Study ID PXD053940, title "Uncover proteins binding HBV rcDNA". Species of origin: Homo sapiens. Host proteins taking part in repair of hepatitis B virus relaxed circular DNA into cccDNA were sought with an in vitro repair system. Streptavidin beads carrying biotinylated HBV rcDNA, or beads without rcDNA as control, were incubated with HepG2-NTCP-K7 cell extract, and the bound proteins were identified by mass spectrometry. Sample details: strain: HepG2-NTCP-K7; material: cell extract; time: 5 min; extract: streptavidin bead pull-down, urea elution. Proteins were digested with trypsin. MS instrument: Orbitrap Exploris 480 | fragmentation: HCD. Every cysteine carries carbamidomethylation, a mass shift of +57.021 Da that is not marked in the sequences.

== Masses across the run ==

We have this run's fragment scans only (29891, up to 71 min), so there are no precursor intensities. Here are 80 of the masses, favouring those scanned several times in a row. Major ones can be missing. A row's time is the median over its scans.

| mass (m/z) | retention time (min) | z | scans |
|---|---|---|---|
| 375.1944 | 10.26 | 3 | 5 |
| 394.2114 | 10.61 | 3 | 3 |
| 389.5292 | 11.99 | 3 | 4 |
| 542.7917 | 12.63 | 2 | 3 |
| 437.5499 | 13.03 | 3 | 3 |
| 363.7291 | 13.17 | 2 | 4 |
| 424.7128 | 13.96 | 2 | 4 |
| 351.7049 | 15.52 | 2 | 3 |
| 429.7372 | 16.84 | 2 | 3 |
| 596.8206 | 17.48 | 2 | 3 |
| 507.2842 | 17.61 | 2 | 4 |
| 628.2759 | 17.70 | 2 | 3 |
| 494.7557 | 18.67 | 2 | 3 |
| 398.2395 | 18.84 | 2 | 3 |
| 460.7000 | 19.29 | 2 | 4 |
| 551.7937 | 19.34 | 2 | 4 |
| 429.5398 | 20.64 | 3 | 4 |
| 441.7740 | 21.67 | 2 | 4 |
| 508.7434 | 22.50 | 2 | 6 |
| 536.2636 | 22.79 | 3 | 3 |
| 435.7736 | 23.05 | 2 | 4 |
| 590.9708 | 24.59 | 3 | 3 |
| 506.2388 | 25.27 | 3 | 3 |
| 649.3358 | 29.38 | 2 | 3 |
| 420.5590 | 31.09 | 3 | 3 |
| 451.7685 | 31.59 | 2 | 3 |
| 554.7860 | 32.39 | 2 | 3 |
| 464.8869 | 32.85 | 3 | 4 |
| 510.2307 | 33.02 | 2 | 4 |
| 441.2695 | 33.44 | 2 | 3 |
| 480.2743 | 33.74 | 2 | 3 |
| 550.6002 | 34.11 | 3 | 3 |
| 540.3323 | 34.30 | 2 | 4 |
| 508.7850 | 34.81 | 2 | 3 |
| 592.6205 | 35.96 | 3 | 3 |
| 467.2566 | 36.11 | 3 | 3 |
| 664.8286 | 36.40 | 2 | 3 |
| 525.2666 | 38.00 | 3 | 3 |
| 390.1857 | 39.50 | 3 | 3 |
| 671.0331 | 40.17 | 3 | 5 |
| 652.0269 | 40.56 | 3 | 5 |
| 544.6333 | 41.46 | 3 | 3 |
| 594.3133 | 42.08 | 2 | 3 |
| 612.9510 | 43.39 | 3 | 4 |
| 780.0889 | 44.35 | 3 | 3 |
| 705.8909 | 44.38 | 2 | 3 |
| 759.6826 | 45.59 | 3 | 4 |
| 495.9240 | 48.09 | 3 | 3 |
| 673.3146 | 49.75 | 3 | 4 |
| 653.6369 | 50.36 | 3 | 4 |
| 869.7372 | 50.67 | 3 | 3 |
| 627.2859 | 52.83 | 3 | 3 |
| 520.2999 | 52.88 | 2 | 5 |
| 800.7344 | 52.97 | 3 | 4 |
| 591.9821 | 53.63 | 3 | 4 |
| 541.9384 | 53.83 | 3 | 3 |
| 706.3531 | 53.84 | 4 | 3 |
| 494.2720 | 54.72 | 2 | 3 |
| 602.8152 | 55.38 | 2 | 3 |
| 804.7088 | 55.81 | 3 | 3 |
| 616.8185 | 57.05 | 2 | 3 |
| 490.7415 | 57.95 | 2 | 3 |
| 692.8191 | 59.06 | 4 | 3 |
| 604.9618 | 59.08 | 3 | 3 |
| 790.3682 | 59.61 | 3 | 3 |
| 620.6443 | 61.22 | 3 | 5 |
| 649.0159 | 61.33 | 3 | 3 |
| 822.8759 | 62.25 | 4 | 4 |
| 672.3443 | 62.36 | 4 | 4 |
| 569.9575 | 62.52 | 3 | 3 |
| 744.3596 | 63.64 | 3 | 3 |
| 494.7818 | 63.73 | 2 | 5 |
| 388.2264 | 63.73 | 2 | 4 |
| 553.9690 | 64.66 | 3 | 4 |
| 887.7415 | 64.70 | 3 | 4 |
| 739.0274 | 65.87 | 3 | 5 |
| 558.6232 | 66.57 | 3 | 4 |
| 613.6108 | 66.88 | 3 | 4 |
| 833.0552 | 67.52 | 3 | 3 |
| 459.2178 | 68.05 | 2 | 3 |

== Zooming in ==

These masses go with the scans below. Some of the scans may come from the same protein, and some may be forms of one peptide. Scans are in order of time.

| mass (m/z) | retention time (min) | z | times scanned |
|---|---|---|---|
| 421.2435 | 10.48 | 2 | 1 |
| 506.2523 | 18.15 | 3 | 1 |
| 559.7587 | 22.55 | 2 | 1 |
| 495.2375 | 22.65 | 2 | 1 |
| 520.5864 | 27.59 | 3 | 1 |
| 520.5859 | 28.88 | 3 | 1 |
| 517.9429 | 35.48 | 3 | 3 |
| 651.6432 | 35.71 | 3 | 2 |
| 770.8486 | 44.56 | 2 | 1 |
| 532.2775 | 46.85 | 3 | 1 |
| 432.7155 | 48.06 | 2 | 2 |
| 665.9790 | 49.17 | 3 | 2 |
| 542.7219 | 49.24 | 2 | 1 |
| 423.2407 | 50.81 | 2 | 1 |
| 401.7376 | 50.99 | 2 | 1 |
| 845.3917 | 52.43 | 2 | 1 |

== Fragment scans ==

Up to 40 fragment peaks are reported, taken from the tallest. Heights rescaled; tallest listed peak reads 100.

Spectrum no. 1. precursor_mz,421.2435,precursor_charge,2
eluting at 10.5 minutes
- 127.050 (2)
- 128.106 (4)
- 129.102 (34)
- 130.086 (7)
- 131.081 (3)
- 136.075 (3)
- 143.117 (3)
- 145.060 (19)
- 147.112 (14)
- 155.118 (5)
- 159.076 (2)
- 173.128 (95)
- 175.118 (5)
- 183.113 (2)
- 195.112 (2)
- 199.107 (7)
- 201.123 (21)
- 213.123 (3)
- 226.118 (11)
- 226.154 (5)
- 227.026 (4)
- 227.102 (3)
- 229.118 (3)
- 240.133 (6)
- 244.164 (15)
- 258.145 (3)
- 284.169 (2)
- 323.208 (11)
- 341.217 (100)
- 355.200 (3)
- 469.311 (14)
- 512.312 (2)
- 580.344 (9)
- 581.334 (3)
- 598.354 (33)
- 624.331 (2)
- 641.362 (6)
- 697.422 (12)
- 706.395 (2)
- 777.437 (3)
Annotation: {"y1 +K": 147.112, "y2 +P": 244.164, "y3 +P": 341.217, "y4 +K": 469.311, "y5 +E": 598.354, "y6 +V": 697.422, "b1 +[+43.0058]-T": 145.060, "y1-H2O": 129.102, "y1-NH3": 130.086, "y2-H2O": 226.154, "y3-H2O": 323.208, "y5-H2O": 580.344, "b2-H2O": 226.118, "int(PP)": 195.112, "int(VE-CO)": 201.123, "int(VE)": 229.118, "int(EK-H2O)": 240.133, "int(EK)": 258.145}
Assignment: [+43.0058]-TVEKPPK (0.90)

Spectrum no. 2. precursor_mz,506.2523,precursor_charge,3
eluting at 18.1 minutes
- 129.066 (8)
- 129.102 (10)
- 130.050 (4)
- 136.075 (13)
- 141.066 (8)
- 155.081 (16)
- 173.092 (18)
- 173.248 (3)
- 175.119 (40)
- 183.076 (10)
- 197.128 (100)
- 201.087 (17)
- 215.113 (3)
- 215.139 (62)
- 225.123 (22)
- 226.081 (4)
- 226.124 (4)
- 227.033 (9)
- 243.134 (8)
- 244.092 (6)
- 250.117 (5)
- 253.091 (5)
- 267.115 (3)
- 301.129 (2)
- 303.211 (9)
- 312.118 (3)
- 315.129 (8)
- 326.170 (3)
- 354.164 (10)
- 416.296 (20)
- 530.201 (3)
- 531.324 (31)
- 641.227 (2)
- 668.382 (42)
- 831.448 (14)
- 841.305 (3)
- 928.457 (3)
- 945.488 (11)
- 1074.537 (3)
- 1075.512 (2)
Annotation: {"y1 +R": 175.119, "y2 +K": 303.211, "y3 +I": 416.296, "y4 +D": 531.324, "y5 +H": 668.382, "y6 +Y": 831.448, "y7 +N": 945.488, "y8 +E": 1074.537, "b2 +EL": 243.134, "y7-NH3": 928.457, "b2-H2O": 225.123, "b3-H2O": 354.164, "a2": 215.139, "int(EA-CO)": 173.092, "int(EA-H2O)": 183.076, "int(EA)": 201.087, "int(EN-H2O)": 226.081, "int(EN)": 244.092, "int(HD)": 253.091, "int(YH)": 301.129, "int(AEN)": 315.129, "int(NYHD)": 530.201, "imm. Y": 136.075, "b2-H2O 13C": 226.124}
Assignment: ELEAENYHDIKR (0.99)

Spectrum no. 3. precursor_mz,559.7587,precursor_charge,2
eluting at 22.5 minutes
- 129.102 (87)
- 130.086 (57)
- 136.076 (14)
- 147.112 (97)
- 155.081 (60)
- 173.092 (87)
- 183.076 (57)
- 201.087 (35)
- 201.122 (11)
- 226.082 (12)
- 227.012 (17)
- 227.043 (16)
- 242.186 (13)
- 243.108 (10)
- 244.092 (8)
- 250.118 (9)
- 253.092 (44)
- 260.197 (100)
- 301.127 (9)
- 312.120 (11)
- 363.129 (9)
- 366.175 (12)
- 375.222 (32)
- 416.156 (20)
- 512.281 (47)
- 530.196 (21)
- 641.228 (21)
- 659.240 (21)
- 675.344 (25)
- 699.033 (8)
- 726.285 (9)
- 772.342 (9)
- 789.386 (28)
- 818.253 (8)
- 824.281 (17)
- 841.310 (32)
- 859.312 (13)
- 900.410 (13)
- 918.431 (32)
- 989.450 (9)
Annotation: {"y1 +K": 147.112, "y2 +I": 260.197, "y3 +D": 375.222, "y4 +H": 512.281, "y5 +Y": 675.344, "y6 +N": 789.386, "y7 +E": 918.431, "b2 +EA": 201.087, "b7": 859.312, "y1-H2O": 129.102, "y1-NH3": 130.086, "y2-H2O": 242.186, "y7-H2O": 900.410, "b2-H2O": 183.076, "b3-H2O": 312.120, "b6-H2O": 726.285, "b7-H2O": 841.310, "a2": 173.092, "int(EN-H2O)": 226.082, "int(EN)": 244.092, "int(HD)": 253.092, "int(YH)": 301.127, "int(HDI)": 366.175, "int(YHD)": 416.156, "int(NYHD)": 530.196, "imm. Y": 136.076}
Assignment: EAENYHDIK (0.99)

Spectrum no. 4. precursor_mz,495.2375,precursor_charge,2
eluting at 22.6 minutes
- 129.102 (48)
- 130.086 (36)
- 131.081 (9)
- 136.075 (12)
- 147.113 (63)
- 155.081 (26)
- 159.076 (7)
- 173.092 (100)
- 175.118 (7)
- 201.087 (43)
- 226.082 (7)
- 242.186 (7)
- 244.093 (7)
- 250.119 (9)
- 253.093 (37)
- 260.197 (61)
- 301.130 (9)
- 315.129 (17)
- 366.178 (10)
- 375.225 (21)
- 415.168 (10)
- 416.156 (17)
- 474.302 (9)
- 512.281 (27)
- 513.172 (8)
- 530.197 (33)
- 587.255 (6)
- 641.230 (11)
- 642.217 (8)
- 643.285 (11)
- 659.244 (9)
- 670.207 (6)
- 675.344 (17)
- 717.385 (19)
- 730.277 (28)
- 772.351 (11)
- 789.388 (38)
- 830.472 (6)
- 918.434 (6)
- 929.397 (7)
Against scan 3, this peptide measures about 129.04 Da lighter. The peaks in common include scan 3's y1, y2, y3, y4, y5, y6 and y7. Moved by the same mass: that scan's b7 to 730.277 (b6 here).
Annotation: {"y1 +K": 147.113, "y2 +I": 260.197, "y3 +D": 375.225, "y4 +H": 512.281, "y5 +Y": 675.344, "y6 +N": 789.388, "y7 +E": 918.434, "b2 +AE": 201.087, "b3 +N": 315.129, "b6 +YHD": 730.277, "y1-H2O": 129.102, "y1-NH3": 130.086, "y2-H2O": 242.186, "a2": 173.092, "int(EN-H2O)": 226.082, "int(EN)": 244.093, "int(HD)": 253.093, "int(YH)": 301.130, "int(HDI)": 366.178, "int(YHD)": 416.156, "int(NYHD)": 530.197, "imm. Y": 136.075}
Assignment: AENYHDIK (0.99)

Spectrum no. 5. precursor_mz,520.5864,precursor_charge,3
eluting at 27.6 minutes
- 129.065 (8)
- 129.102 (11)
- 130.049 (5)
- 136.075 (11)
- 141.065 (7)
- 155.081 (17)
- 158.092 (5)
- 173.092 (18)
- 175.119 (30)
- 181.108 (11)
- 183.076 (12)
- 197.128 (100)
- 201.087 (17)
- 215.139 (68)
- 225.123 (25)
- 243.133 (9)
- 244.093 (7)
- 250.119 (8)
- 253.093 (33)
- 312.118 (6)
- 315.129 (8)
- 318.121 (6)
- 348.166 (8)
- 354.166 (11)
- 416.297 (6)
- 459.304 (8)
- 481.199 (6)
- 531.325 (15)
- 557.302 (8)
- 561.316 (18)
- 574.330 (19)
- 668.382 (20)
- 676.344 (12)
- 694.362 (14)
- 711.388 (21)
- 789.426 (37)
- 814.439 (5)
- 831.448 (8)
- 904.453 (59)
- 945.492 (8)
Annotation: no assignments
Assignment: unidentified

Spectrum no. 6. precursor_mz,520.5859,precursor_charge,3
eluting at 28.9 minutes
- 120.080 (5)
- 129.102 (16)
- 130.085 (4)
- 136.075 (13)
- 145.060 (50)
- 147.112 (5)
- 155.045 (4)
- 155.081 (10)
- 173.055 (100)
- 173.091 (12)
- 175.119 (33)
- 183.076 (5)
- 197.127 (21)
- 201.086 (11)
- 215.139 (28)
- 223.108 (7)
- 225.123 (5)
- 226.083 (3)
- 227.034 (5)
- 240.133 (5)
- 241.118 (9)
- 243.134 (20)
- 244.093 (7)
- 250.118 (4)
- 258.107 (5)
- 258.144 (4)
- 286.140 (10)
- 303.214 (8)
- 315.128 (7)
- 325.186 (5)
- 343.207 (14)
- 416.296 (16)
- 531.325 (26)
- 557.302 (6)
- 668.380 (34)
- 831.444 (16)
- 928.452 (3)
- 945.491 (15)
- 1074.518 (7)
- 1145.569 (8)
Compared with scan 2, this peptide measures about 43.00 Da heavier. The peaks in common include scan 2's y1, y2, y3, y4, y5, y6, y7 and y8. Shifted by that mass: that scan's b2 to 286.140.
Annotation: {"y1 +R": 175.119, "y2 +K": 303.214, "y3 +I": 416.296, "y4 +D": 531.325, "y5 +H": 668.380, "y6 +Y": 831.444, "y7 +N": 945.491, "y8 +E": 1074.518, "y9 +A": 1145.569, "b1 +[+43.0058]-E": 173.055, "b2 +L": 286.140, "y7-NH3": 928.452, "a1": 145.060, "a2": 258.144, "int(EA-CO)": 173.091, "int(EA-H2O)": 183.076, "int(EA)": 201.086, "int(LE-CO)": 215.139, "int(LE-H2O)": 225.123, "int(EN-H2O)": 226.083, "int(LE)": 243.134, "int(EN)": 244.093, "int(AEN)": 315.128, "imm. Y": 136.075}
Assignment: [+43.0058]-ELEAENYHDIKR (0.85); none of these (0.15)

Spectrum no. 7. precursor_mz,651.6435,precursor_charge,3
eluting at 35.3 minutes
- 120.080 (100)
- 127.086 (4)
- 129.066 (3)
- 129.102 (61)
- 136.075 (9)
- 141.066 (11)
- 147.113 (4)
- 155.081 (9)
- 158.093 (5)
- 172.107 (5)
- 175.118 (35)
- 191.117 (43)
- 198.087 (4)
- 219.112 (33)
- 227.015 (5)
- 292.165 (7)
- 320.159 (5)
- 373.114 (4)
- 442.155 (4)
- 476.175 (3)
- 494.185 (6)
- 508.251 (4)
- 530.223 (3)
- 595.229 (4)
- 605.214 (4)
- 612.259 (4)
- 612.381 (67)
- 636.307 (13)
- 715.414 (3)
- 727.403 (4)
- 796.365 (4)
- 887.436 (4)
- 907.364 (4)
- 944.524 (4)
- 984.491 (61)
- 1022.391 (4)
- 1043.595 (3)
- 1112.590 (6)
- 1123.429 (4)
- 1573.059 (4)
Annotation: {"y1 +R": 175.118, "y5": 612.381, "y6 +D": 727.403, "y7 +C": 887.436, "y8 +P": 984.491, "y9 +K": 1112.590, "b2 +FA": 219.112, "b3 +T": 320.159, "y1-NH3": 158.093, "a2": 191.117, "a3": 292.165, "int(PCD)": 373.114, "imm. F": 120.080, "imm. Y": 136.075}
Assignment: FATDGEGYKPCDPQVIR (0.99)

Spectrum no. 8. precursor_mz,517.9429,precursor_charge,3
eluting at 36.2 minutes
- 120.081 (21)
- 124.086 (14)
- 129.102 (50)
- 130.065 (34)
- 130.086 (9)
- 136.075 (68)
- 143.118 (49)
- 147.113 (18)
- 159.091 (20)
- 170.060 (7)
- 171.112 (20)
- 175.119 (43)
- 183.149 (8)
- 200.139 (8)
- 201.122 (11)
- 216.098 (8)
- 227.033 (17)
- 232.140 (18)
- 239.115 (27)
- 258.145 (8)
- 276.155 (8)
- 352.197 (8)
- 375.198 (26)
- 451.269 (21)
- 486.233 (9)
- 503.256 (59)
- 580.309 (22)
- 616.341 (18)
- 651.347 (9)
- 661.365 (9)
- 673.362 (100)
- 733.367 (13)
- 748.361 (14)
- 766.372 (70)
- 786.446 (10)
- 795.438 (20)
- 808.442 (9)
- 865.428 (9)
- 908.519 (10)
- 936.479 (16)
Annotation: {"y1 +R": 175.119, "y3 +AE": 375.198, "y4 +Q": 503.256, "y5 +I": 616.341, "y6 +G": 673.362, "y7 +I": 786.446, "b2 +HT": 239.115, "b3 +L": 352.197, "b4 +V": 451.269, "b5 +E": 580.309, "b6 +A": 651.347, "b7 +D": 766.372, "b9 +IG": 936.479, "y4-NH3": 486.233, "b7-H2O": 748.361, "int(IG-CO)": 143.118, "int(IG)": 171.112}
Assignment: HTLVEADIGIQAER (0.99)

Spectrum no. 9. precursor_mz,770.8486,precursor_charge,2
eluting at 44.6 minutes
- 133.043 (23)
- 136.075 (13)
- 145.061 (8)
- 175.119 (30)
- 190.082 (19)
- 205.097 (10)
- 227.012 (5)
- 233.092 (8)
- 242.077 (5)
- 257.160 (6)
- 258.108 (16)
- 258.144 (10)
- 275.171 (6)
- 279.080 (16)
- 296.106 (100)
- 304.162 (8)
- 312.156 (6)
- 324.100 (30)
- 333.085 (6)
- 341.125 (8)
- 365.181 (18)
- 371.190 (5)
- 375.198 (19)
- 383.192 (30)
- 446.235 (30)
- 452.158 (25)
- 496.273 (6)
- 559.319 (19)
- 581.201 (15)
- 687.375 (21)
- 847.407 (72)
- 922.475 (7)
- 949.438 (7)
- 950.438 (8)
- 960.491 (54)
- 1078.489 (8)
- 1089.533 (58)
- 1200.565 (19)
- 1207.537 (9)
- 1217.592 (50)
Annotation: {"y1 +R": 175.119, "y2 +E": 304.162, "y3 +A": 375.198, "y4 +A": 446.235, "y5 +L": 559.319, "y6 +Q": 687.375, "y7 +C": 847.407, "y8 +L": 960.491, "y9 +E": 1089.533, "y10 +Q": 1217.592, "b2 +CY": 324.100, "b3 +Q": 452.158, "b4 +E": 581.201, "y10-NH3": 1200.565, "a1": 133.043, "a2": 296.106, "int(QE)": 258.108, "int(QEL)": 371.190, "imm. Y": 136.075}
Assignment: CYQELCQLAAER (0.99)

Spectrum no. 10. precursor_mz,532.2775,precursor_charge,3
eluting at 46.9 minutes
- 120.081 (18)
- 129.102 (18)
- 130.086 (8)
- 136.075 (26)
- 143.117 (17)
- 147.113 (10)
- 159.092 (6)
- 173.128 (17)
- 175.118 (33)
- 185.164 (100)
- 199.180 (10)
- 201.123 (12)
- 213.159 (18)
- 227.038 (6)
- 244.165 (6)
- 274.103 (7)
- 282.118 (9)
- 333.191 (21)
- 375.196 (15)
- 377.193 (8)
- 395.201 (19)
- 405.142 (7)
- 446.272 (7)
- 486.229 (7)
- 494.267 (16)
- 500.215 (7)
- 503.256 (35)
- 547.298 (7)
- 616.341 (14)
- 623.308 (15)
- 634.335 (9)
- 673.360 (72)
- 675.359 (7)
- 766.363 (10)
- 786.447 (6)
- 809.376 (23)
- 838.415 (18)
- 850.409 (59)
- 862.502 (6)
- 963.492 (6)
Relative to scan 8, this peptide measures about 43.00 Da heavier. Shared peaks include scan 8's y1, y3, y4, y5, y6 and y7. Moved by the same mass: that scan's b2 to 282.118, b3 to 395.201, b4 to 494.267, b5 to 623.308, b7 to 809.376.
Annotation: {"y1 +R": 175.118, "y3 +AE": 375.196, "y4 +Q": 503.256, "y5 +I": 616.341, "y6 +G": 673.360, "y7 +I": 786.447, "b2 +[+43.0058]-HT": 282.118, "b3 +L": 395.201, "b4 +V": 494.267, "b5 +E": 623.308, "b7 +AD": 809.376, "y4-NH3": 486.229, "b3-H2O": 377.193}
Assignment: [+43.0058]-HTLVEADIGIQAER (0.85); none of these (0.15)

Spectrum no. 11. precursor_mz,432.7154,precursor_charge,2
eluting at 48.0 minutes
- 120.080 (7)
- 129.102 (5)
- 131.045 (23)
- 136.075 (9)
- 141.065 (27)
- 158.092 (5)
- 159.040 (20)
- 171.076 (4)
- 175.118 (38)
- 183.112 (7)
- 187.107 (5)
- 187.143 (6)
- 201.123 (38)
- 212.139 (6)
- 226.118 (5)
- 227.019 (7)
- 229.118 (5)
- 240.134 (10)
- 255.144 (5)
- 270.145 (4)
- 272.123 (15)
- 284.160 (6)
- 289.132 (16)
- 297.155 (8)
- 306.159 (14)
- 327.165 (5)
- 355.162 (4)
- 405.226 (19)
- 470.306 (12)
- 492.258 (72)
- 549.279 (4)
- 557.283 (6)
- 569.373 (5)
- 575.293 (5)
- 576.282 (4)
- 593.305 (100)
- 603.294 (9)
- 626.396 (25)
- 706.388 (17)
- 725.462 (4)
Annotation: {"y1 +R": 175.118, "y2 +M": 306.159, "y3 +V": 405.226, "y4 +S": 492.258, "y5 +T": 593.305, "y5++": 297.155, "y6 +L": 706.388, "b1 +[+43.0058]-D": 159.040, "b2 +L": 272.123, "y1-NH3": 158.092, "y2-NH3": 289.132, "y5-H2O": 575.293, "y5-NH3": 576.282, "b3-H2O": 355.162, "a1": 131.045, "int(SV)": 187.107}
Assignment: [+43.0058]-DLTSVMR (0.90)

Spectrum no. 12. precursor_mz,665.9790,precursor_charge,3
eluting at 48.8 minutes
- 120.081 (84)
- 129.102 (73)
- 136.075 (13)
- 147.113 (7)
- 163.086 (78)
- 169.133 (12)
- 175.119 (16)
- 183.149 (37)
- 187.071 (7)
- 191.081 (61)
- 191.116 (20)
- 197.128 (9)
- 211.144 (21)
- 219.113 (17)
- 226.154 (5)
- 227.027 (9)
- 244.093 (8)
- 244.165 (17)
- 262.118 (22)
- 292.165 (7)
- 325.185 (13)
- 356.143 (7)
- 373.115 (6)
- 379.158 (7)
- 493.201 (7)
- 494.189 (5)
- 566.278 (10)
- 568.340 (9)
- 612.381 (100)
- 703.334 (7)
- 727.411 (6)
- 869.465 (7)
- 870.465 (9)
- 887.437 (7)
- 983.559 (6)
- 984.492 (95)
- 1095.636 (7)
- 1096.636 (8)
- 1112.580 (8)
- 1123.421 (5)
Compared with scan 7, the neutral mass is about 43.01 Da heavier. Recurring here: that scan's y1, y5, y6, y7, y8 and y9. Moved by the same mass: scan 7's b2 to 262.118.
Annotation: {"y1 +R": 175.119, "y5": 612.381, "y6 +D": 727.411, "y7 +C": 887.437, "y8 +P": 984.492, "y9 +K": 1112.580, "b1 +[+43.0058]-F": 191.081, "b2 +A": 262.118, "a1": 163.086, "int(GE)": 187.071, "int(KP)": 226.154, "int(GEG)": 244.093, "int(YK)": 292.165, "int(PQV)": 325.185, "int(PCD)": 373.115, "imm. F": 120.081, "imm. Y": 136.075}
Assignment: [+43.0058]-FATDGEGYKPCDPQVIR (0.85); none of these (0.15)

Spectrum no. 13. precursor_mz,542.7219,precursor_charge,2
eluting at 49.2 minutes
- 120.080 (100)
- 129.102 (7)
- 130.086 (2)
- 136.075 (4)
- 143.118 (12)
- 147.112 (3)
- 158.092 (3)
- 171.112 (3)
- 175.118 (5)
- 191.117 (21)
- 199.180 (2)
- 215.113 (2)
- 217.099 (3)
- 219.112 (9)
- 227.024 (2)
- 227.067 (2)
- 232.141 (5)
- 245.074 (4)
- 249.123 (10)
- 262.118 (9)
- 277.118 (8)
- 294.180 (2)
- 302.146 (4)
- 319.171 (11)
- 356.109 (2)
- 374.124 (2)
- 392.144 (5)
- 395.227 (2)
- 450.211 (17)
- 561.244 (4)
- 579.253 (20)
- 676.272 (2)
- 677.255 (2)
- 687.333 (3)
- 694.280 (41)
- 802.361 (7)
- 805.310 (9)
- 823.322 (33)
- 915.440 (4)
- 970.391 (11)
Annotation: {"y1 +R": 175.118, "y2 +G": 232.141, "y3 +S": 319.171, "y4 +M": 450.211, "y5 +E": 579.253, "y6 +D": 694.280, "y7 +E": 823.322, "y8 +F": 970.391, "b2 +[+43.0058]-AF": 262.118, "y1-NH3": 158.092, "y2-NH3": 215.113, "y3-NH3": 302.146, "y4-NH3++": 217.099, "y5-H2O": 561.244, "y6-H2O": 676.272, "y6-NH3": 677.255, "y7-H2O": 805.310, "int(ED-H2O)": 227.067, "int(ED)": 245.074, "int(FE-CO)": 249.123, "int(FE)": 277.118, "int(FED)": 392.144, "imm. F": 120.080}
Assignment: [+43.0058]-AFEDEMSGR (0.90)

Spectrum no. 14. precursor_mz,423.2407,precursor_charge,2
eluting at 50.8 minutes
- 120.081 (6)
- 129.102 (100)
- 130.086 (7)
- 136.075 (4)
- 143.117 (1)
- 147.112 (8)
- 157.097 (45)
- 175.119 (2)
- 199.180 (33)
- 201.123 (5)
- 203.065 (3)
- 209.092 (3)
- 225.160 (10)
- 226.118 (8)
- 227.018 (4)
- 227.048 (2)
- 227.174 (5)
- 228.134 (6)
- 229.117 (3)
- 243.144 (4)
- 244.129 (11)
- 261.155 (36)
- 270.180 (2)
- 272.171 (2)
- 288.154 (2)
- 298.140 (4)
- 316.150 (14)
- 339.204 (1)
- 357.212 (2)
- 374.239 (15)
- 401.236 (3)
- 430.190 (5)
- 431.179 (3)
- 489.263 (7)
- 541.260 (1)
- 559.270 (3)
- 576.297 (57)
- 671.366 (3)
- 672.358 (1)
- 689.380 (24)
Annotation: {"y1 +K": 147.112, "y2 +N": 261.155, "y3 +I": 374.239, "y4 +D": 489.263, "y5 +S": 576.297, "y6 +I": 689.380, "b1 +[+43.0058]-L": 157.097, "b2 +I": 270.180, "b3 +S": 357.212, "y1-NH3": 130.086, "y2-H2O": 243.144, "y2-NH3": 244.129, "y5-NH3": 559.270, "y6-H2O": 671.366, "y6-NH3": 672.358, "b3-H2O": 339.204, "a1": 129.102, "int(IS)": 201.123, "int(SD)": 203.065, "int(IN)": 228.134, "int(DI)": 229.117, "int(ISD-H2O)": 298.140, "int(ISD)": 316.150, "int(SDIN)": 430.190}
Assignment: [+43.0058]-LISDINK (0.90)

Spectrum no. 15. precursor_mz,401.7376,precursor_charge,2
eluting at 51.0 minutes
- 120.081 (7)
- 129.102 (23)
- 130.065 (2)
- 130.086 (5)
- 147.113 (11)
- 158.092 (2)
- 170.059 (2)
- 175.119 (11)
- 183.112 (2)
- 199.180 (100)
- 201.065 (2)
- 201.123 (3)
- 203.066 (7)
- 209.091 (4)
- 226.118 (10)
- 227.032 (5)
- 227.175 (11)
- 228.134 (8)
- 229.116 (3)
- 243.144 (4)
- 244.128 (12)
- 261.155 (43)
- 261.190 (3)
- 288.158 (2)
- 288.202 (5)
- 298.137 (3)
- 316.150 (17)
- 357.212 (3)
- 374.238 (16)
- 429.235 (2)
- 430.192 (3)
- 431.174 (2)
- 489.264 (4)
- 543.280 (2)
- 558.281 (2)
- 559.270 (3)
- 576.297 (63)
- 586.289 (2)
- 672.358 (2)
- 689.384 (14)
Against scan 14, this peptide measures about 43.01 Da lighter. Recurring here: that scan's y1, y2, y3, y4, y5 and y6. Moved by the same mass: that scan's b2 to 227.175.
Annotation: {"y1 +K": 147.113, "y2 +N": 261.155, "y3 +I": 374.238, "y4 +D": 489.264, "y5 +S": 576.297, "y6 +I": 689.384, "b2 +LI": 227.175, "b4 +SD": 429.235, "y1-H2O": 129.102, "y1-NH3": 130.086, "y2-H2O": 243.144, "y2-NH3": 244.128, "y3-NH3": 357.212, "y5-H2O": 558.281, "y5-NH3": 559.270, "y6-NH3": 672.358, "a2": 199.180, "int(IS-H2O)": 183.112, "int(IS)": 201.123, "int(SD)": 203.066, "int(IN)": 228.134, "int(DI)": 229.116, "int(ISD-H2O)": 298.137, "int(ISD)": 316.150, "int(SDIN)": 430.192}
Assignment: LISDINK (0.99)

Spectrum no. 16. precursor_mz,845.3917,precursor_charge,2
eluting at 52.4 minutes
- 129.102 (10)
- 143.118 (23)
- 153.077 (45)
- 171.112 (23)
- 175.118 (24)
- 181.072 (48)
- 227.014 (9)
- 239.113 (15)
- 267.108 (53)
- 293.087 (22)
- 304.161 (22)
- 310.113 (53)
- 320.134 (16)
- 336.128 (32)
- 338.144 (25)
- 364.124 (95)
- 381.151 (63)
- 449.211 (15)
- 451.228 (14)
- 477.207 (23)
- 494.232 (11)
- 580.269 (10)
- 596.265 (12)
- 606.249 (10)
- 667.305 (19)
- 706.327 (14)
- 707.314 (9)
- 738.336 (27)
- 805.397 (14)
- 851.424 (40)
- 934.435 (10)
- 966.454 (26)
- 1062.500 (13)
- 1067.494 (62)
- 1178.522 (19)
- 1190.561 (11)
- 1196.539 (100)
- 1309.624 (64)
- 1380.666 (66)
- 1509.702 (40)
Annotation: {"y1 +R": 175.118, "y2 +E": 304.161, "y4 +YE": 596.265, "y5 +A": 667.305, "y6 +A": 738.336, "y7 +I": 851.424, "y8 +D": 966.454, "y9 +T": 1067.494, "y10 +E": 1196.539, "y11 +I": 1309.624, "y12 +A": 1380.666, "y13 +E": 1509.702, "b1 +[+43.0058]-H": 181.072, "b2 +E": 310.113, "b3 +A": 381.151, "b4 +I": 494.232, "y10-H2O": 1178.522, "a1": 153.077}
Assignment: [+43.0058]-HEAIETDIAAYEER (0.90)

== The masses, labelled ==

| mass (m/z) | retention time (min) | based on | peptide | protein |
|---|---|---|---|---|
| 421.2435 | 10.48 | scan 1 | [+43.0058]-TVEKPPK | SPTBN1 (or a close relative) |
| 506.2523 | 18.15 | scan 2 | ELEAENYHDIKR | SPTBN1 |
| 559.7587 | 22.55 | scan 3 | EAENYHDIK | SPTBN1 |
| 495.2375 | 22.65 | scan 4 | AENYHDIK | SPTBN1 |
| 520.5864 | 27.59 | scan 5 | unassigned | - |
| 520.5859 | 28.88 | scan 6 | [+43.0058]-ELEAENYHDIKR | SPTBN1 |
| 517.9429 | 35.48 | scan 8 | HTLVEADIGIQAER | SPTBN1 |
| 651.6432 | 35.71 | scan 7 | FATDGEGYKPCDPQVIR | SPTBN1 |
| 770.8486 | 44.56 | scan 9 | CYQELCQLAAER | SPTBN1 |
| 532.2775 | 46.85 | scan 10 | [+43.0058]-HTLVEADIGIQAER | SPTBN1 |
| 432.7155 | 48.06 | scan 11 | [+43.0058]-DLTSVMR | SPTBN1 |
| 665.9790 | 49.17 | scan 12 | [+43.0058]-FATDGEGYKPCDPQVIR | SPTBN1 |
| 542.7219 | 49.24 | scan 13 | [+43.0058]-AFEDEMSGR | SPTBN1 |
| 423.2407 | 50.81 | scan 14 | [+43.0058]-LISDINK | SPTBN1 (or a close relative) |
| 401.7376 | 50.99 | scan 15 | LISDINK | SPTBN1 (or a close relative) |
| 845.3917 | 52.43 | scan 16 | [+43.0058]-HEAIETDIAAYEER | SPTBN1 |

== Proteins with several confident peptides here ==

- Scans 1, 2, 3, 4, 6, 7, 8, 9, 10, 11, 12, 13, 14, 15 and 16: 11 peptides of Spectrin beta chain, non-erythrocytic 1 (SPTBN1, Q01082). These scans cover residues 349-355, 388-394, 464-477, 487-498, 570-583, 594-610, 619-630, 669-675 and 682-690 of its 2364 residues. 2 of the peptides could also come from a close relative.